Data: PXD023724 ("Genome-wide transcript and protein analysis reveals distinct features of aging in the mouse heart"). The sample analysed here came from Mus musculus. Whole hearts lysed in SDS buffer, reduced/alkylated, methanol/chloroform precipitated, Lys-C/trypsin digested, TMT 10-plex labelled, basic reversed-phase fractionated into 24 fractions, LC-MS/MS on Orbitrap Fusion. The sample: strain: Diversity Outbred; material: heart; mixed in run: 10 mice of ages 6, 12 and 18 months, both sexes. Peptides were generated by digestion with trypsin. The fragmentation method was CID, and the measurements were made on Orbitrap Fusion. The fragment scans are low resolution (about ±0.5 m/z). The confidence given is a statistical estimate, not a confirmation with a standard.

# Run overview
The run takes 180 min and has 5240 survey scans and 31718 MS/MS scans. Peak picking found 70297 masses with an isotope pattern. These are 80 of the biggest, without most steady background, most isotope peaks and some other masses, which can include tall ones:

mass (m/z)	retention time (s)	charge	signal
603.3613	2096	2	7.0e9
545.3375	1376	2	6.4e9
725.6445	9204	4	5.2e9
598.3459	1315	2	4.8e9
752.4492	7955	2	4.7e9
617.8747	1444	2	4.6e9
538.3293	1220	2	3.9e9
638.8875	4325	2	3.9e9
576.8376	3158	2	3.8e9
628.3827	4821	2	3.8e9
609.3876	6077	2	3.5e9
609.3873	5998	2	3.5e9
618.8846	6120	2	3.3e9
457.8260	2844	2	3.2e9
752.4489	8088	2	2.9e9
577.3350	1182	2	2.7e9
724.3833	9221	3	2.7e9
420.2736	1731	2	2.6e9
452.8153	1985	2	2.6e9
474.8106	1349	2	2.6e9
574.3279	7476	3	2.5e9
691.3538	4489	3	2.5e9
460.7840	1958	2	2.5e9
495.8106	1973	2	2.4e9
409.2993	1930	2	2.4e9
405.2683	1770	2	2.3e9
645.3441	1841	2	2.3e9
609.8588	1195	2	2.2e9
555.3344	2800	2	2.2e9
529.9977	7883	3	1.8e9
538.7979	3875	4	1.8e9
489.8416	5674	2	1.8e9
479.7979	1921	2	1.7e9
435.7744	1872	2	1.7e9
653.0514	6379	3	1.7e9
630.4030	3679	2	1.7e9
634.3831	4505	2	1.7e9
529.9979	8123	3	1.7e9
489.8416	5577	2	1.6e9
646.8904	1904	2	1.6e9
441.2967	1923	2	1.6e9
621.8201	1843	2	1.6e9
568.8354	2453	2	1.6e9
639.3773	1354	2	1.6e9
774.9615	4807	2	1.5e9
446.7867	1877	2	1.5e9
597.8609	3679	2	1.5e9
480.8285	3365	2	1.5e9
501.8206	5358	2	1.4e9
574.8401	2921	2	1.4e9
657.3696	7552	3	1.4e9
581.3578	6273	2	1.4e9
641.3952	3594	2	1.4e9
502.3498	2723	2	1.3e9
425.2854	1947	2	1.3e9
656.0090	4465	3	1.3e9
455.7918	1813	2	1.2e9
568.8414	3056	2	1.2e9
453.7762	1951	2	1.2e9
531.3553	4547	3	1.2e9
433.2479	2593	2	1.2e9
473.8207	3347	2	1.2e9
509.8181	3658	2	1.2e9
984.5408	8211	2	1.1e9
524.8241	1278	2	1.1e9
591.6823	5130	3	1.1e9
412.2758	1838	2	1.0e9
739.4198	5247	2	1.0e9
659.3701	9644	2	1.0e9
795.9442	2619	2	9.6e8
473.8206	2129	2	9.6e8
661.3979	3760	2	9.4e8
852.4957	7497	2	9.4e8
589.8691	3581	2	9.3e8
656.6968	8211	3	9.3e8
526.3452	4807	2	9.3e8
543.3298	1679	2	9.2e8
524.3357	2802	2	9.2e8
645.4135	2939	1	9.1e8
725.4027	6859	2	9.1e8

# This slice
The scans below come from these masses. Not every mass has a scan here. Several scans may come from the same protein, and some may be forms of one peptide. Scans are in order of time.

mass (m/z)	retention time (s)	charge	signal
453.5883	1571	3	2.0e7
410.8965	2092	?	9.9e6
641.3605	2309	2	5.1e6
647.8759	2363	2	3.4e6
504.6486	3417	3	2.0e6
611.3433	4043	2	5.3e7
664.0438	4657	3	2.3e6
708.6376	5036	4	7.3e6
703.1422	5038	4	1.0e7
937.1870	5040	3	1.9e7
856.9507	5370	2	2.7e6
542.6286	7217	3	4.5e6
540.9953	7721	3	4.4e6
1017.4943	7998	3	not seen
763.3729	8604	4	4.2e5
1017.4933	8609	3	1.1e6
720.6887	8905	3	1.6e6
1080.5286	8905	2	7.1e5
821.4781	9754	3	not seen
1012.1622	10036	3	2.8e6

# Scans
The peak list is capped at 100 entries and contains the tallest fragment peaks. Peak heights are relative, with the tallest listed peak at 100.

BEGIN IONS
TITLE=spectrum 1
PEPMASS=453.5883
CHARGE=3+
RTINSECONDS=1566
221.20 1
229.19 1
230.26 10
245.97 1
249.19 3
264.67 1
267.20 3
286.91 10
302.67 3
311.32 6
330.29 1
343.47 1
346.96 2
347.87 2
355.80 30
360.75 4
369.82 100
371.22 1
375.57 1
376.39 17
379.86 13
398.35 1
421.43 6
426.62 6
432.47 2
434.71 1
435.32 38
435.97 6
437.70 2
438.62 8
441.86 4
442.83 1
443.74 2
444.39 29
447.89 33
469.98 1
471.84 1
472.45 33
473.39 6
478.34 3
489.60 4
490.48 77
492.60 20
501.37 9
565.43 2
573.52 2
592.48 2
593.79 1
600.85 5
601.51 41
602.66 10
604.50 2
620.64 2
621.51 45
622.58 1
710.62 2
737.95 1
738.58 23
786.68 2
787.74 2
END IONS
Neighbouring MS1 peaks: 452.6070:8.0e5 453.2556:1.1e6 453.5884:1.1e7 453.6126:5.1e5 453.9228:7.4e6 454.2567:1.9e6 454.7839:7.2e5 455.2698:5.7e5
Annotation: 376.39 [y1], 490.48 [y2], 621.51 [y3], 311.32 [y3²⁺], 379.86 [y4²⁺], 472.45 [b2], 601.51 [b3], 738.58 [b4], 369.82 [b4²⁺], 435.32 [b5²⁺], 492.60 [b6²⁺], 573.52 [a3], 444.39 [a2 or y5²⁺], 447.89 [precursor-H2O³⁺], 602.66 [b3 13C], 622.58 [y3 13C]
Best match: [TMT6plex]-LEEHMNK[TMT6plex], probability 99%
Source protein: Dystrophin (Dmd, P11531)

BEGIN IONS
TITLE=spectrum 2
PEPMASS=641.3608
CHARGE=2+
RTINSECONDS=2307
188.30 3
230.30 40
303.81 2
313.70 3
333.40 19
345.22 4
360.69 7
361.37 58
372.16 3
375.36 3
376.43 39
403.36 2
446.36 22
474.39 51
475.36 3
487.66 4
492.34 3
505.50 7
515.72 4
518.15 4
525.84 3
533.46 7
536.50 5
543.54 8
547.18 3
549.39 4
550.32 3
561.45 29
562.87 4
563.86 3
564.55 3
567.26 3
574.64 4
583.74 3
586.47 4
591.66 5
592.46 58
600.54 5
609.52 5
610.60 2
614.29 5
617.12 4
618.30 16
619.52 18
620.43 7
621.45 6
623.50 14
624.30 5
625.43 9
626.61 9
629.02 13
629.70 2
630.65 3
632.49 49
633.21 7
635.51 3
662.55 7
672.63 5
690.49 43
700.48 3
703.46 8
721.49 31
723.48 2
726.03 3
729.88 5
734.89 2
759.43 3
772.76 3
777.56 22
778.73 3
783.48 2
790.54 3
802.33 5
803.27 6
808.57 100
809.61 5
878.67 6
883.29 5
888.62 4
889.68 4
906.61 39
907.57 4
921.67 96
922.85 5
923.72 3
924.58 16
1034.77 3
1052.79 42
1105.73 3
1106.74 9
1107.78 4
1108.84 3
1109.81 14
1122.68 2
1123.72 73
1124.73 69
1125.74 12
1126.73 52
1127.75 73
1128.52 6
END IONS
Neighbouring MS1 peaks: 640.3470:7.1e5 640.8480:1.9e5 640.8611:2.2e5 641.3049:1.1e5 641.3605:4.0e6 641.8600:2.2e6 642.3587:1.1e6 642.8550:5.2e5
Annotation: 376.43 [y1], 505.50 [y2], 592.46 [y3], 721.49 [y4], 808.57 [y5], 921.67 [y6], 361.37 [b1], 474.39 [b2], 561.45 [b3], 690.49 [b4], 777.56 [b5], 906.61 [b6], 790.54 [y5-H2O], 543.54 [b3-H2O], 759.43 [b5-H2O], 888.62 [b6-H2O], 333.40 [a1], 446.36 [a2], 533.46 [a3], 662.55 [a4], 632.49 [precursor-H2O²⁺], 475.36 [b2 13C], 778.73 [b5 13C], 809.61 [y5 13C], 907.57 [b6 13C], 922.85 [y6 13C]
Best match: [TMT6plex]-MLSESEK[TMT6plex], probability 99%
Source protein: a variant or close relative of Dystrophin (Dmd, P11531)

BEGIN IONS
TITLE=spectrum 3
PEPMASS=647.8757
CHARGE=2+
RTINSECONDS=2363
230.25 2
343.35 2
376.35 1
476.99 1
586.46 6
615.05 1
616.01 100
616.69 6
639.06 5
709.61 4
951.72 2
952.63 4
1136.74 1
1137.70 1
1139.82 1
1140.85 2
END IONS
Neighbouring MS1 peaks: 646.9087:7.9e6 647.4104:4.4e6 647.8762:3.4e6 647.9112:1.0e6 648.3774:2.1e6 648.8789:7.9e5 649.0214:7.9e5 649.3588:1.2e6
Annotation: 376.35 [y1], 709.61 [y4], 952.63 [y6], 343.35 [b1], 586.46 [b3], 639.06 [precursor-H2O²⁺]
Best match: [TMT6plex]-LQDVSM[Oxidation]K[TMT6plex], probability 90%
Source protein: Dystrophin (Dmd, P11531)

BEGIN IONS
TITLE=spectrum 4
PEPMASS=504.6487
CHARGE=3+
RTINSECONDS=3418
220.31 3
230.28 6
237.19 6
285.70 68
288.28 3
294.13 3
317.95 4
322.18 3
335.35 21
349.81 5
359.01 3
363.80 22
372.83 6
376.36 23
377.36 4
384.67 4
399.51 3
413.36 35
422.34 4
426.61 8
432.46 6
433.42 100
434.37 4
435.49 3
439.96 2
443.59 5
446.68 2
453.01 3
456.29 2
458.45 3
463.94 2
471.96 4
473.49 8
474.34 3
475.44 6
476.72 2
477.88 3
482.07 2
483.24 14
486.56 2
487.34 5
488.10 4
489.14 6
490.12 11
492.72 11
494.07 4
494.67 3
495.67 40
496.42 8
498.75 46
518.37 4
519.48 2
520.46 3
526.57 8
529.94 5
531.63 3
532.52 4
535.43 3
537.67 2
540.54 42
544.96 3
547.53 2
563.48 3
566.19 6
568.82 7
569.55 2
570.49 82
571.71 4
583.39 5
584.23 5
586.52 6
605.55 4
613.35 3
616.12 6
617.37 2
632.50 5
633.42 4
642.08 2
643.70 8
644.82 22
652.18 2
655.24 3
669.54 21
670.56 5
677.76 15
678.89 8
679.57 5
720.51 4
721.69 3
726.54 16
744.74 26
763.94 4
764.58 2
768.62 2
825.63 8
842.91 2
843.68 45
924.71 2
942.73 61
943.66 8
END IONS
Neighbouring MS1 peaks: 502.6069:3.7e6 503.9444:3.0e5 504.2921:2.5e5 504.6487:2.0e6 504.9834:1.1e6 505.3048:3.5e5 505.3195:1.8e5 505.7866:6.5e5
Annotation: 376.36 [y1], 433.42 [y2], 570.49 [y3], 669.54 [y4], 335.35 [y4²⁺], 768.62 [y5], 473.49 [b3], 586.52 [b4], 843.68 [b7], 942.73 [b8], 540.54 [b9²⁺], 426.61 [y6-H2O²⁺], 726.54 [b6-H2O], 363.80 [b6-H2O²⁺], 413.36 [b7-H2O²⁺], 498.75 [precursor-H2O³⁺], 377.36 [y1 13C], 434.37 [y2 13C], 474.34 [b3 13C], 670.56 [y4 13C], 943.66 [b8 13C]
Best match: [TMT6plex]-SGVLGTVVHGK[TMT6plex], probability 99%
Source protein: Mitochondrial carrier homolog 2 (Mtch2, Q791V5)

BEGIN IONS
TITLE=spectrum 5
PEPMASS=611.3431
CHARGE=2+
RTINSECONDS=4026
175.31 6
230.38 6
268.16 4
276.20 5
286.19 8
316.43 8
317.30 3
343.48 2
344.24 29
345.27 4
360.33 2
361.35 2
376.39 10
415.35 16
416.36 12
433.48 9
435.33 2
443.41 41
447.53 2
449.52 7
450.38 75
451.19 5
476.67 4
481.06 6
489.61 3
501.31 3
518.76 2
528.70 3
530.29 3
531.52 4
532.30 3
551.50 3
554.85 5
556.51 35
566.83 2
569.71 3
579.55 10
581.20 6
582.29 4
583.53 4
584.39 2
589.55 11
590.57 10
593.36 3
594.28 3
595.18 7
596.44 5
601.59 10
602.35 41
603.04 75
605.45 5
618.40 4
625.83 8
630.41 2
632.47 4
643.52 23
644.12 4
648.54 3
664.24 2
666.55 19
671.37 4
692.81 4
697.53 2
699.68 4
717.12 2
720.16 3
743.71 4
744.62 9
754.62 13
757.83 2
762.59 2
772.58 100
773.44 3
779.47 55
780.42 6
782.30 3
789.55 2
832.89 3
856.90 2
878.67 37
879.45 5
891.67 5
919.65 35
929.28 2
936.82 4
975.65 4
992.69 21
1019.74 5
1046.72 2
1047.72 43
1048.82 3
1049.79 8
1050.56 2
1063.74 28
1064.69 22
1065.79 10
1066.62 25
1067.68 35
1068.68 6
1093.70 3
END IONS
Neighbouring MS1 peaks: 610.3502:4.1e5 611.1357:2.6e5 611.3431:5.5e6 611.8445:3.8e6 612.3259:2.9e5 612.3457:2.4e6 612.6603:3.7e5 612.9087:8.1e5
Annotation: 175.31 [y1], 450.38 [y3], 579.55 [y4], 666.55 [y5], 779.47 [y6], 878.67 [y7], 344.24 [b1], 443.41 [b2], 556.51 [b3], 643.52 [b4], 772.58 [b5], 919.65 [b6], 1047.72 [b7], 648.54 [y5-H2O], 754.62 [b5-H2O], 316.43 [a1], 415.35 [a2], 744.62 [a5], 891.67 [a6], 1019.74 [a7], 602.35 [precursor-H2O²⁺], 451.19 [y3 13C], 773.44 [b5 13C], 780.42 [y6 13C], 1048.82 [b7 13C]
Best match: [TMT6plex]-NVLSEFQR, probability 99%
Source protein: Dystrophin (Dmd, P11531)

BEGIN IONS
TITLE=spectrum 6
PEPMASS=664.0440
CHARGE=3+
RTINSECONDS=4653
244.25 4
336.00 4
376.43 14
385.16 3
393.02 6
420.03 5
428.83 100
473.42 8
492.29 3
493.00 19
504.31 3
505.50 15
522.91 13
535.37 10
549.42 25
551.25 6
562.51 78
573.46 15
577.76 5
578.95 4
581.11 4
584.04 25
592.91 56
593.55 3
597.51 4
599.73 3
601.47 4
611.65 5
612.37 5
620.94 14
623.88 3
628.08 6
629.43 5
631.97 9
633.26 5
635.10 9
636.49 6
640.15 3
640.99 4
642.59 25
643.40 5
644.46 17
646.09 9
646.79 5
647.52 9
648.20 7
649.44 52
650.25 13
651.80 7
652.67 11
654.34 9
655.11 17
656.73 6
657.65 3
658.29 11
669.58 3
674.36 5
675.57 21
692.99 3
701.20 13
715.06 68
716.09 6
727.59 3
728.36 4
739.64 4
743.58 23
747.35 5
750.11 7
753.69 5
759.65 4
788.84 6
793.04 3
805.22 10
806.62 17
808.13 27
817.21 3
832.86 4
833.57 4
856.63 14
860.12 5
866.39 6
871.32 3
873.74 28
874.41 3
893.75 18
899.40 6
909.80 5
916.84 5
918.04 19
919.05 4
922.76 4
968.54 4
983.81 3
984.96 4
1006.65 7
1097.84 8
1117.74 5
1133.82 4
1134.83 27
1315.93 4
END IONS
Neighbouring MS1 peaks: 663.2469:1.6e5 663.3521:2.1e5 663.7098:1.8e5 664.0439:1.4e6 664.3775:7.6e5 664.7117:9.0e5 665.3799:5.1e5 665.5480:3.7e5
Annotation: 376.43 [y1], 505.50 [y2], 562.51 [y3], 675.57 [y4], 806.62 [y5], 893.75 [y6], 1006.65 [y7], 1134.83 [y8], 856.63 [b6], 428.83 [b6²⁺], 493.00 [b7²⁺], 1097.84 [b8], 549.42 [b8²⁺], 592.91 [b9²⁺], 1315.93 [b10], 715.06 [b11²⁺], 743.58 [b12²⁺], 808.13 [b13²⁺], 584.04 [b9-H2O²⁺], 649.44 [b10-H2O²⁺], 642.59 [a4]
Best match: [TMT6plex]-RGLNADQLSMLGEK[TMT6plex], probability 99%
Source protein: Signal transducer and activator of transcription 1 (Stat1, P42225)

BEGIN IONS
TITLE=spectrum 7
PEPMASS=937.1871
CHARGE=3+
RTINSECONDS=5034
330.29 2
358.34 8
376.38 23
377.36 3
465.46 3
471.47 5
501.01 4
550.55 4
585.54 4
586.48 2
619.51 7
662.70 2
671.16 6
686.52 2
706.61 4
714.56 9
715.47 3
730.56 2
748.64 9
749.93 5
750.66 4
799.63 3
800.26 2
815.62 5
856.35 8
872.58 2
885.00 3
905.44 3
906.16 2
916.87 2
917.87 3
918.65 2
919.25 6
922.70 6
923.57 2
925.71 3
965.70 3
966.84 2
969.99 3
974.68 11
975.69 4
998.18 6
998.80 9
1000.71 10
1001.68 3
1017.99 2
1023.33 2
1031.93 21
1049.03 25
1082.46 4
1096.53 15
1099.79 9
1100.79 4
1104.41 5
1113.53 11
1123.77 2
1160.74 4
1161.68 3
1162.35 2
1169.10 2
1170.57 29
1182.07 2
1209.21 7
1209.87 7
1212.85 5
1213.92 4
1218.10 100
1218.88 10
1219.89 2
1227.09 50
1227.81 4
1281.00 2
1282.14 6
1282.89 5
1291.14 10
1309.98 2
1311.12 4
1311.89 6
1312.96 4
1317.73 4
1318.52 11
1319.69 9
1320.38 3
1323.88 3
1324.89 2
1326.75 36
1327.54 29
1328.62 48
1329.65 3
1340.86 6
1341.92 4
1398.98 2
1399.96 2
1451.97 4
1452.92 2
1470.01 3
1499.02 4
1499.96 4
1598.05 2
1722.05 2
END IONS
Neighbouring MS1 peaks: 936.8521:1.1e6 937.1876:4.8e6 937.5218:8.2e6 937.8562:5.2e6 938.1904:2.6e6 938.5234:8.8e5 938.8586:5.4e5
Annotation: 376.38 [y1], 619.51 [y3], 748.64 [y4], 974.68 [y6], 1340.86 [y9], 706.61 [y10²⁺], 1499.02 [y11], 1598.05 [y12], 799.63 [y12²⁺], 856.35 [y13²⁺], 998.18 [y17²⁺], 1049.03 [y18²⁺], 1113.53 [y19²⁺], 1170.57 [y20²⁺], 1227.09 [y21²⁺], 358.34 [b1], 471.47 [b2], 585.54 [b3], 714.56 [b4], 815.62 [b5], 872.58 [b6], 1000.71 [b8], 1099.79 [b9], 1212.85 [b10], 1311.89 [b11], 1398.98 [b12], 1470.01 [b13], 1031.93 [b18²⁺], 1096.53 [b19²⁺], 1218.10 [b21²⁺], 730.56 [y4-H2O], 1323.88 [y9-NH3], 1451.97 [b13-H2O], 686.52 [a4], 377.36 [y1 13C], 715.47 [b4 13C], 975.69 [y6 13C], 1001.68 [b8 13C], 1100.79 [b9 13C], 1213.92 [b10 13C], 1312.96 [b11 13C], 1324.89 [y9-NH3 13C], 1341.92 [y9 13C], 1399.96 [b12 13C], 1499.96 [y11 13C]
Best match: [TMT6plex]-QLNETGGAVLVSAPIRPEEQDK[TMT6plex], probability 99%
Source protein: Dystrophin (Dmd, P11531)

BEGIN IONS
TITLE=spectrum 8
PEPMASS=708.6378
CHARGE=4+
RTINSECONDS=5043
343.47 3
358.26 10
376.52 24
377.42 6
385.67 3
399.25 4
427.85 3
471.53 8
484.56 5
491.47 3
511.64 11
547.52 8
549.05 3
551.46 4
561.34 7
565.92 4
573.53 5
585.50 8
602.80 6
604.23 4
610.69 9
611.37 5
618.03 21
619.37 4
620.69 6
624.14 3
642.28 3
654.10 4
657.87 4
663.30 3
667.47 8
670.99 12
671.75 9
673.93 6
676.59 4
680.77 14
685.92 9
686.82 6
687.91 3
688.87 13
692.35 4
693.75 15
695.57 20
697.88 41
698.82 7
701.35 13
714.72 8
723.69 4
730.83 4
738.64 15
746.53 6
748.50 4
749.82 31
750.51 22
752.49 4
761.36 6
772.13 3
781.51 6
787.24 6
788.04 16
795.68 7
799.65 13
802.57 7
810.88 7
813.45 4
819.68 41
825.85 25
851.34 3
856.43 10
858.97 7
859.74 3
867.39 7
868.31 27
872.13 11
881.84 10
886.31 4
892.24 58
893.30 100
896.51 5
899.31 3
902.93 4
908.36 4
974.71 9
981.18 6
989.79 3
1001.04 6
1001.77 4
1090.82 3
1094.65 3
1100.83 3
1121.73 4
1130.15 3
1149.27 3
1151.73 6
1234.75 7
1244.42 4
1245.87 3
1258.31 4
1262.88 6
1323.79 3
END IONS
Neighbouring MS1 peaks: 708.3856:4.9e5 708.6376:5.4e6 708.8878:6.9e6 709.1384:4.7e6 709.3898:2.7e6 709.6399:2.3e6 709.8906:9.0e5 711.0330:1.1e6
Annotation: none
Best match: unidentified

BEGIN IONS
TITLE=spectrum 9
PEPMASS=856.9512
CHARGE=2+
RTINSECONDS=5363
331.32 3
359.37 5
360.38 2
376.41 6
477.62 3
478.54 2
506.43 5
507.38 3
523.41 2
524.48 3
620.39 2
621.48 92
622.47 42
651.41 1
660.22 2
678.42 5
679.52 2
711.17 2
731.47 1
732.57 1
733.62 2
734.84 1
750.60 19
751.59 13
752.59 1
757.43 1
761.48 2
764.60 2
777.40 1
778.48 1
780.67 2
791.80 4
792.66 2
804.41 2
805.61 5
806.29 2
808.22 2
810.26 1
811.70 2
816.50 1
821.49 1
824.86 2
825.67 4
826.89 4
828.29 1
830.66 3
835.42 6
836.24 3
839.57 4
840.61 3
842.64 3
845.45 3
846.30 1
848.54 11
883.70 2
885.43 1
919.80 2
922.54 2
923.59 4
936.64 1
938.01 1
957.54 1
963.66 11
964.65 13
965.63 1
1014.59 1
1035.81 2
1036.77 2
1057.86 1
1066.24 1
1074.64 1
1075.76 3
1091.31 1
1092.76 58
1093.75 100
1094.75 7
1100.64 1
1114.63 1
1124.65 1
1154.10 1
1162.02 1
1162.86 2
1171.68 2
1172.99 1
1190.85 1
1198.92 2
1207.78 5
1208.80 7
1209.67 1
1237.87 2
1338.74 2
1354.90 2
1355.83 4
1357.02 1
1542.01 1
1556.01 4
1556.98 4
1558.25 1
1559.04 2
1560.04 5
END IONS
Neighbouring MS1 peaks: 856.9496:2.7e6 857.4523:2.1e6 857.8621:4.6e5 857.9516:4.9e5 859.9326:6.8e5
Annotation: none
Best match: unassigned

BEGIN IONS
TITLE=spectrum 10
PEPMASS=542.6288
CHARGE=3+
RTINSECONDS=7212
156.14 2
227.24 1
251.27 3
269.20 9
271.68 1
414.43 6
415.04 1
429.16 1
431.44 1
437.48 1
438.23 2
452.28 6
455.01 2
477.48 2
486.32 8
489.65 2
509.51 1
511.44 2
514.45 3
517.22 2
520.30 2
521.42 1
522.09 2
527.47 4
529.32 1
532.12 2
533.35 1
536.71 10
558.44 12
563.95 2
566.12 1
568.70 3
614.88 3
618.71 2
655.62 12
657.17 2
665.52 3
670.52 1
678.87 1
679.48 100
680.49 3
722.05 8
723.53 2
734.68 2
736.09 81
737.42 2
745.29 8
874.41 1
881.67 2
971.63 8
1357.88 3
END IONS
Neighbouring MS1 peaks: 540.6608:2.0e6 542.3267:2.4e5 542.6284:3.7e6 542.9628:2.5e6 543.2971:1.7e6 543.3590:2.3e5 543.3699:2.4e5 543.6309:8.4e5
Annotation: 156.14 [y1], 269.20 [y2], 511.44 [y4], 745.29 [y6], 971.63 [y8], 486.32 [y8²⁺], 414.43 [b2], 655.62 [b4], 881.67 [b6], 558.44 [b8²⁺], 614.88 [b9²⁺], 1357.88 [b10], 679.48 [b10²⁺], 736.09 [b11²⁺], 251.27 [y2-H2O], 514.45 [a3], 536.71 [precursor-H2O³⁺]
Best match: [TMT6plex]-ALQLPEPDLEIH and a sodium ion in place of a proton (+21.982 Da), position not fixed by the fragments, probability 90%
Source protein: Transmembrane protein 126A (Tmem126a, Q9D8Y1)

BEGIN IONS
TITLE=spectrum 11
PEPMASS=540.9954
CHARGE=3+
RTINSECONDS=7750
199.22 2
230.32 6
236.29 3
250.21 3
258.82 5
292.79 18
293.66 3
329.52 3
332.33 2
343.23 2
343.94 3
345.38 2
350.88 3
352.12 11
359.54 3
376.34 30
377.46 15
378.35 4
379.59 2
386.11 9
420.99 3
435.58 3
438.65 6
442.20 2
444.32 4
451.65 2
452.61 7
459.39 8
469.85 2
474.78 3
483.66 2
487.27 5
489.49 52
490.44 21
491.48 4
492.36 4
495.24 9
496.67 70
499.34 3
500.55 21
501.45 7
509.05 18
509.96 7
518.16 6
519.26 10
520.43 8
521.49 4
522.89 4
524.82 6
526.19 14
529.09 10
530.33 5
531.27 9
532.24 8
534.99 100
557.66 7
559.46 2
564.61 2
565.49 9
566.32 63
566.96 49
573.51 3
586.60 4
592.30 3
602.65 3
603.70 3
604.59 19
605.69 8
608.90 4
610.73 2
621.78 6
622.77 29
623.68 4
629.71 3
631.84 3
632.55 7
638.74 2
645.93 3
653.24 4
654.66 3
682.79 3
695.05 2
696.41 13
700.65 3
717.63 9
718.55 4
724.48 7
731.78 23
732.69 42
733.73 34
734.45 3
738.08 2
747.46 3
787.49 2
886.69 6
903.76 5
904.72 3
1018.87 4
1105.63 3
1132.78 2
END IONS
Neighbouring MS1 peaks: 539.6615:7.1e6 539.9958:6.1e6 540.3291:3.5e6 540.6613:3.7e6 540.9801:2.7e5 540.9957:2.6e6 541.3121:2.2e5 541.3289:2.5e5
Annotation: 376.34 [y1], 604.59 [y3], 717.63 [y4], 903.76 [y6], 509.05 [y7²⁺], 566.32 [b8²⁺], 534.99 [precursor-H2O³⁺], 605.69 [y3 13C]
Best match: [TMT6plex]-M[Oxidation]VELSVLLDK[TMT6plex], probability 55%
Source protein: EF-hand calcium binding domain 3 (Efcab3, A0A1D5RLM8), if the peptide is right

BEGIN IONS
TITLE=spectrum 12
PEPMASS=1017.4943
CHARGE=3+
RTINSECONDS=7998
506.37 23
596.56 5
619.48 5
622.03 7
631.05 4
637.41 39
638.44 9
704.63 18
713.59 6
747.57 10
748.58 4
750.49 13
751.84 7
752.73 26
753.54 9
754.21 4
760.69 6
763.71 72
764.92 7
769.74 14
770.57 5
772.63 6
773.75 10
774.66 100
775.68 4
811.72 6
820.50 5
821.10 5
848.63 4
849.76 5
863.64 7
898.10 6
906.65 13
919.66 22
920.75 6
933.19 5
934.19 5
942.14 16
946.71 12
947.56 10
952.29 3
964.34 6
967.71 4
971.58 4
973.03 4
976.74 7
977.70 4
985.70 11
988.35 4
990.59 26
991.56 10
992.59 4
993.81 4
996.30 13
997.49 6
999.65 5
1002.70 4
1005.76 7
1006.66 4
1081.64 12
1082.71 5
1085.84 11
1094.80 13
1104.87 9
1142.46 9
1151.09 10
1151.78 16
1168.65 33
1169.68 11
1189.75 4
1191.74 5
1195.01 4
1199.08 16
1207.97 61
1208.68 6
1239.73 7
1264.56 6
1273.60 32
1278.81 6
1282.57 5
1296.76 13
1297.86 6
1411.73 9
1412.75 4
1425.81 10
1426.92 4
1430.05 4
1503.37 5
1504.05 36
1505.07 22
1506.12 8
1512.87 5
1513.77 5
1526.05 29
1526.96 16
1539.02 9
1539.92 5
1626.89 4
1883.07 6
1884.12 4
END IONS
Annotation: 506.37 [y4], 637.41 [y5], 750.49 [y6], 863.64 [y7], 1081.64 [y9], 1168.65 [y10], 1239.73 [y11], 1296.76 [y12], 1411.73 [y13], 1512.87 [y14], 747.57 [b5], 848.63 [b6], 919.66 [b7], 990.59 [b8], 1191.74 [b10], 1278.81 [b11], 1425.81 [b12], 1539.02 [b13], 906.65 [b16²⁺], 1883.07 [b17], 942.14 [b17²⁺], 985.70 [b18²⁺], 1094.80 [b20²⁺], 1151.09 [b21²⁺], 1207.97 [b22²⁺], 1273.60 [b23²⁺], 619.48 [y5-H2O], 933.19 [b17-H2O²⁺], 1085.84 [b20-H2O²⁺], 1142.46 [b21-H2O²⁺], 638.44 [y5 13C], 748.58 [b5 13C], 920.75 [b7 13C], 991.56 [b8 13C], 1082.71 [y9 13C], 1169.68 [y10 13C], 1297.86 [y12 13C], 1412.75 [y13 13C], 1426.92 [b12 13C], 1513.77 [y14 13C], 1539.92 [b13 13C], 1884.12 [b17 13C]
Best match: [TMT6plex]-PYGTVTAANSSFLTDGASAM[Oxidation]LIMSEDR, probability 99%
Source protein: Trifunctional enzyme subunit beta, mitochondrial (Hadhb, Q99JY0)

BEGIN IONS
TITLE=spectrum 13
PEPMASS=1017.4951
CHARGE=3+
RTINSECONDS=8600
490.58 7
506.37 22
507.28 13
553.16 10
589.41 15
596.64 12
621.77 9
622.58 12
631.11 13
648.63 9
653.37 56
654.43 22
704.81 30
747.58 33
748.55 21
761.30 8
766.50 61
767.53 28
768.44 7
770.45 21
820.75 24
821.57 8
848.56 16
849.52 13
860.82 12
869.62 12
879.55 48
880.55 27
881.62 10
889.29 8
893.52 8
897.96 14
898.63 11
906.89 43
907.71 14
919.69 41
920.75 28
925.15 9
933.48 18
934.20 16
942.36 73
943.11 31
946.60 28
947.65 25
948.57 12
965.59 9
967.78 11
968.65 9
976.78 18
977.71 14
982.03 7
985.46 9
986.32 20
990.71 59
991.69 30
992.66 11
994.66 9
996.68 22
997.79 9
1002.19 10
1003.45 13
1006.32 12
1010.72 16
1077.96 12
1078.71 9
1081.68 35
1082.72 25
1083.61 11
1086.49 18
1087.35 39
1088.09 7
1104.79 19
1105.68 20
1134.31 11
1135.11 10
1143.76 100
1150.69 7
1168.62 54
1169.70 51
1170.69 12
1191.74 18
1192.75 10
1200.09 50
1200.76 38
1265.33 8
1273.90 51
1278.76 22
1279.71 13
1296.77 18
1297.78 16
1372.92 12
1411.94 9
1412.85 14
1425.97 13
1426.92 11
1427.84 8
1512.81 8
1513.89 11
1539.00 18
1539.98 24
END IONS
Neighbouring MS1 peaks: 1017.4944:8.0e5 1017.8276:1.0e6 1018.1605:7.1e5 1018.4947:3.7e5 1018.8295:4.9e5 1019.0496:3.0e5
Same precursor as scan 12, but 10 min later. A modification may sit on another residue here, which would move the fragments between the two sites. Recurring here: that scan's b13, b16²⁺, b17²⁺, y4, y9, y10, y12 and y14.
Annotation: 506.37 [y4], 653.37 [y5], 766.50 [y6], 879.55 [y7], 1010.72 [y8], 1081.68 [y9], 1168.62 [y10], 1296.77 [y12], 1512.81 [y14], 490.58 [b2], 747.58 [b5], 848.56 [b6], 919.69 [b7], 990.71 [b8], 1104.79 [b9], 1191.74 [b10], 1278.76 [b11], 1539.00 [b13], 820.75 [b14²⁺], 906.89 [b16²⁺], 942.36 [b17²⁺], 1200.09 [b22²⁺], 1150.69 [y10-H2O], 976.78 [b18-H2O²⁺], 1134.31 [b21-H2O²⁺], 654.43 [y5 13C], 748.55 [b5 13C], 767.53 [y6 13C], 880.55 [y7 13C], 920.75 [b7 13C], 991.69 [b8 13C], 1082.72 [y9 13C], 1192.75 [b10 13C], 1297.78 [y12 13C]
Best match: [TMT6plex]-PYGTVTAANSSFLTDGASAMLIM[Oxidation]SEDR, probability 99%
Source protein: Trifunctional enzyme subunit beta, mitochondrial (Hadhb, Q99JY0)

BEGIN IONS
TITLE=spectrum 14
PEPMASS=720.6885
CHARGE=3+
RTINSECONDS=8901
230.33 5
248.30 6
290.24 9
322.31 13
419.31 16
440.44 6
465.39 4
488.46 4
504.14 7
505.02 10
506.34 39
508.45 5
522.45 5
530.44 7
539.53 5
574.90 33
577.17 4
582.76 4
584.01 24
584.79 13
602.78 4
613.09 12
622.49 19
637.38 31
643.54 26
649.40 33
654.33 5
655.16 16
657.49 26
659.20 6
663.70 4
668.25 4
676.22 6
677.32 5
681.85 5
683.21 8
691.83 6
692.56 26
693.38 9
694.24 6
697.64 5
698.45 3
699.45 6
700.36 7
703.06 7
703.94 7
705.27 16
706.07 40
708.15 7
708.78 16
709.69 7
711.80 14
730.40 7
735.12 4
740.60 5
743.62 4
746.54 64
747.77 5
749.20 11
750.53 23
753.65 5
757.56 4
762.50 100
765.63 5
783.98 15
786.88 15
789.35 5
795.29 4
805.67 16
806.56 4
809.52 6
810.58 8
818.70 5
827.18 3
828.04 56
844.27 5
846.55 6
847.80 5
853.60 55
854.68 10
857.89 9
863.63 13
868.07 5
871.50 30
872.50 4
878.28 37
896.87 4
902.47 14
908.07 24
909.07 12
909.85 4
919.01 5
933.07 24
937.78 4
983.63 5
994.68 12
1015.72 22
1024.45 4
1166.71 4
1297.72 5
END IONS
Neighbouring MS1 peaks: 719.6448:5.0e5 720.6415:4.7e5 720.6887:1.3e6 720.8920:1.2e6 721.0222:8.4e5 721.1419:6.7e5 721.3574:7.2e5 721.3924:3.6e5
Relative to scan 12, the neutral mass is about 890.42 Da lighter. Shared peaks include that scan's y4, y5, y6 and y7. Moved by the same mass, divided by the ion's charge: scan 12's b20²⁺ to 649.40 (b11²⁺ here), b21²⁺ to 706.07 (b12²⁺ here), b22²⁺ to 762.50 (b13²⁺ here), b23²⁺ to 828.04 (b14²⁺ here).
Annotation: 290.24 [y2], 419.31 [y3], 506.34 [y4], 637.38 [y5], 750.53 [y6], 863.63 [y7], 994.68 [y8], 749.20 [y14²⁺], 805.67 [y15²⁺], 765.63 [b5], 505.02 [b8²⁺], 1166.71 [b10], 584.01 [b10²⁺], 1297.72 [b11], 649.40 [b11²⁺], 706.07 [b12²⁺], 762.50 [b13²⁺], 828.04 [b14²⁺], 871.50 [b15²⁺], 574.90 [b10-H2O²⁺]
Best match: [TMT6plex]-SSFLTDGASAMLIMSEDR, probability 90%
Source protein: Trifunctional enzyme subunit beta, mitochondrial (Hadhb, Q99JY0)

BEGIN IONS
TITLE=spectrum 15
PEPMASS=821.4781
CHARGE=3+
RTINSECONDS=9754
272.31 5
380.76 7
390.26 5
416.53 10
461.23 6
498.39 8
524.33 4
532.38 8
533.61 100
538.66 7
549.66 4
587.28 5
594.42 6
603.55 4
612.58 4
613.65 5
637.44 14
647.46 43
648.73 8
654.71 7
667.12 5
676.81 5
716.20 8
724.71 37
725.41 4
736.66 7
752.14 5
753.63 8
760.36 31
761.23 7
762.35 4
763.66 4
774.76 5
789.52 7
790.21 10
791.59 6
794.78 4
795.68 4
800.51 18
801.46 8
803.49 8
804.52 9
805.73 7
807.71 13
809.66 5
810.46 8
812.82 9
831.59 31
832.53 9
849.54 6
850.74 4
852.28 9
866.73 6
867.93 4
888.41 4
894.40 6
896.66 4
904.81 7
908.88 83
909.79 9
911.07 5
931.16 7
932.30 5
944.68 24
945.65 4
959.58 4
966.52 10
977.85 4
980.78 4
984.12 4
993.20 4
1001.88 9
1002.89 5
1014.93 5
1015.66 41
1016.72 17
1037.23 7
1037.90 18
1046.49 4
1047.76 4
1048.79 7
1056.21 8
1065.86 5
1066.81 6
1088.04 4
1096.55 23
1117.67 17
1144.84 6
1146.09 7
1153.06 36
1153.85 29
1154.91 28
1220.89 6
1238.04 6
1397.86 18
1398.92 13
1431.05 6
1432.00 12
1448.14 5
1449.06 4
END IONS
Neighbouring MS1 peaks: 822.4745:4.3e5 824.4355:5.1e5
Annotation: 272.31 [y2], 654.71 [y5], 753.63 [y6], 866.73 [y7], 1065.86 [y9], 533.61 [y9²⁺], 1448.14 [y13], 724.71 [y13²⁺], 760.36 [y14²⁺], 852.28 [y16²⁺], 908.88 [y17²⁺], 966.52 [y18²⁺], 1001.88 [y19²⁺], 1037.23 [y20²⁺], 390.26 [b1], 532.38 [b3], 647.46 [b4], 831.59 [b6], 416.53 [b6²⁺], 944.68 [b7], 1015.66 [b8], 1397.86 [b12], 1096.55 [b19²⁺], 1144.84 [b20²⁺], 637.44 [y5-NH3], 1047.76 [y9-H2O], 1048.79 [y9-NH3], 807.71 [y15-H2O²⁺], 790.21 [b14-H2O²⁺], 832.53 [b6 13C], 867.93 [y7 13C], 945.65 [b7 13C], 1016.72 [b8 13C], 1398.92 [b12 13C], 1449.06 [y13 13C]
Best match: [TMT6plex]-C[Carbamidomethyl]AADLALAPLGDAQLVLLRPR, probability 99%
Source protein: Probable peptidyl-tRNA hydrolase (Ptrh1, Q8BW00)

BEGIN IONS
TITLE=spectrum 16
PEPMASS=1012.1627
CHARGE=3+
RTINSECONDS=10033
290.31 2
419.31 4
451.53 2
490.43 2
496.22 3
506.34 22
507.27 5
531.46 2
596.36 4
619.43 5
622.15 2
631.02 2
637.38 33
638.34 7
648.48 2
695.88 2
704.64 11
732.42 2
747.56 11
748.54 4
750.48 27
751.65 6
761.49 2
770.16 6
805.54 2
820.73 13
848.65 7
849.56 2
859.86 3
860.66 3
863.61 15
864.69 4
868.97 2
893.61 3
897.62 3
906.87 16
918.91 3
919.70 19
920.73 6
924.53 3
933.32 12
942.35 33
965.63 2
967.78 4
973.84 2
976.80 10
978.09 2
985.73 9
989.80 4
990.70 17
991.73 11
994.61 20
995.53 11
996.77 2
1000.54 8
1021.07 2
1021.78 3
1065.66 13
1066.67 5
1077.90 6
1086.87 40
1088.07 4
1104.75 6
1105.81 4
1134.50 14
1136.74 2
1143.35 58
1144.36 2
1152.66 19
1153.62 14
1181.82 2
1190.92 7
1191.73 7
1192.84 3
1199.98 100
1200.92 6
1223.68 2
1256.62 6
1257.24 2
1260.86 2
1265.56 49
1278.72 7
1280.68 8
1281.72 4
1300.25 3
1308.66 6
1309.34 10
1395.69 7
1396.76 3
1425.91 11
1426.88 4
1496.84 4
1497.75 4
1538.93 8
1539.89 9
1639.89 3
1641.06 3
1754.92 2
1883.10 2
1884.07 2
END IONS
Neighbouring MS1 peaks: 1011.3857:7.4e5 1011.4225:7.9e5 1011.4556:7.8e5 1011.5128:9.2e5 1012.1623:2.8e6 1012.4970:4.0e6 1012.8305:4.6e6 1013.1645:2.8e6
Against scan 12, this peptide measures about 15.99 Da lighter. Shared peaks include that scan's b16²⁺, b17, b17²⁺, b18²⁺, y4, y5, y6 and y7. Shifted by that mass, divided by the ion's charge: scan 12's b20²⁺ to 1086.87, b21²⁺ to 1143.35, b22²⁺ to 1199.98, b23²⁺ to 1265.56, y9 to 1065.66.
Annotation: 290.31 [y2], 419.31 [y3], 506.34 [y4], 637.38 [y5], 750.48 [y6], 863.61 [y7], 994.61 [y8], 1065.66 [y9], 1152.66 [y10], 1223.68 [y11], 1280.68 [y12], 1395.69 [y13], 1496.84 [y14], 490.43 [b2], 648.48 [b4], 747.56 [b5], 848.65 [b6], 919.70 [b7], 990.70 [b8], 1104.75 [b9], 1278.72 [b11], 1425.91 [b12], 1538.93 [b13], 770.16 [b13²⁺], 1639.89 [b14], 820.73 [b14²⁺], 1754.92 [b15], 906.87 [b16²⁺], 1883.10 [b17], 942.35 [b17²⁺], 985.73 [b18²⁺], 1086.87 [b20²⁺], 1143.35 [b21²⁺], 1199.98 [b22²⁺], 1265.56 [b23²⁺], 619.43 [y5-H2O], 897.62 [b16-H2O²⁺], 933.32 [b17-H2O²⁺], 976.80 [b18-H2O²⁺], 1190.92 [b22-H2O²⁺], 507.27 [y4 13C], 638.34 [y5 13C], 748.54 [b5 13C], 751.65 [y6 13C], 849.56 [b6 13C], 864.69 [y7 13C], 920.73 [b7 13C], 991.73 [b8 13C], 995.53 [y8 13C], 1066.67 [y9 13C], 1105.81 [b9 13C], 1153.62 [y10 13C], 1281.72 [y12 13C], 1396.76 [y13 13C], 1426.88 [b12 13C], 1497.75 [y14 13C], 1539.89 [b13 13C], 1641.06 [b14 13C], 1884.07 [b17 13C]
Best match: [TMT6plex]-PYGTVTAANSSFLTDGASAMLIMSEDR, probability 98%
Source protein: Trifunctional enzyme subunit beta, mitochondrial (Hadhb, Q99JY0)

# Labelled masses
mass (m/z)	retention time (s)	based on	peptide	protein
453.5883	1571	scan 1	[TMT6plex]-LEEHMNK[TMT6plex]	Dmd
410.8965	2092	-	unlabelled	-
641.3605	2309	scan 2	[TMT6plex]-MLSESEK[TMT6plex]	a variant or close relative of Dmd
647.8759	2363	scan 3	[TMT6plex]-LQDVSM[Oxidation]K[TMT6plex]	Dmd
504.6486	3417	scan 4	[TMT6plex]-SGVLGTVVHGK[TMT6plex]	Mtch2
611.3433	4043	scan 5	[TMT6plex]-NVLSEFQR	Dmd
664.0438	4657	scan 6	[TMT6plex]-RGLNADQLSMLGEK[TMT6plex]	Stat1
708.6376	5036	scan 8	unlabelled	-
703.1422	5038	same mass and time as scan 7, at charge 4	[TMT6plex]-QLNETGGAVLVSAPIRPEEQDK[TMT6plex]	Dmd
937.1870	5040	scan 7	[TMT6plex]-QLNETGGAVLVSAPIRPEEQDK[TMT6plex]	Dmd
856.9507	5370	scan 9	unlabelled	-
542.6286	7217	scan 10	[TMT6plex]-ALQLPEPDLEIH + a sodium ion in place of a proton (+21.982 Da) (site open)	Tmem126a
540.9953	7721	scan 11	[TMT6plex]-M[Oxidation]VELSVLLDK[TMT6plex] (uncertain)	Efcab3, if the peptide is right
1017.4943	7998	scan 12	[TMT6plex]-PYGTVTAANSSFLTDGASAM[Oxidation]LIMSEDR	Hadhb
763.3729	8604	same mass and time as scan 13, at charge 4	[TMT6plex]-PYGTVTAANSSFLTDGASAMLIM[Oxidation]SEDR	Hadhb
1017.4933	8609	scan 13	[TMT6plex]-PYGTVTAANSSFLTDGASAMLIM[Oxidation]SEDR	Hadhb
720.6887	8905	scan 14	[TMT6plex]-SSFLTDGASAMLIMSEDR	Hadhb
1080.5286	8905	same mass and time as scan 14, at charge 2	[TMT6plex]-SSFLTDGASAMLIMSEDR	Hadhb
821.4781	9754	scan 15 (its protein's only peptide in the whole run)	[TMT6plex]-C[Carbamidomethyl]AADLALAPLGDAQLVLLRPR	Ptrh1 (rests on one peptide)
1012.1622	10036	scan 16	[TMT6plex]-PYGTVTAANSSFLTDGASAMLIMSEDR	Hadhb

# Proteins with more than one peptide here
- Scans 1, 2, 3, 5 and 7: 5 peptides of Dystrophin (Dmd, P11531) or of its close relatives.
- Scans 12, 13, 14 and 16: 2 peptides of Trifunctional enzyme subunit beta, mitochondrial (Hadhb, Q99JY0). These scans cover residues 300-326 of its 475 residues.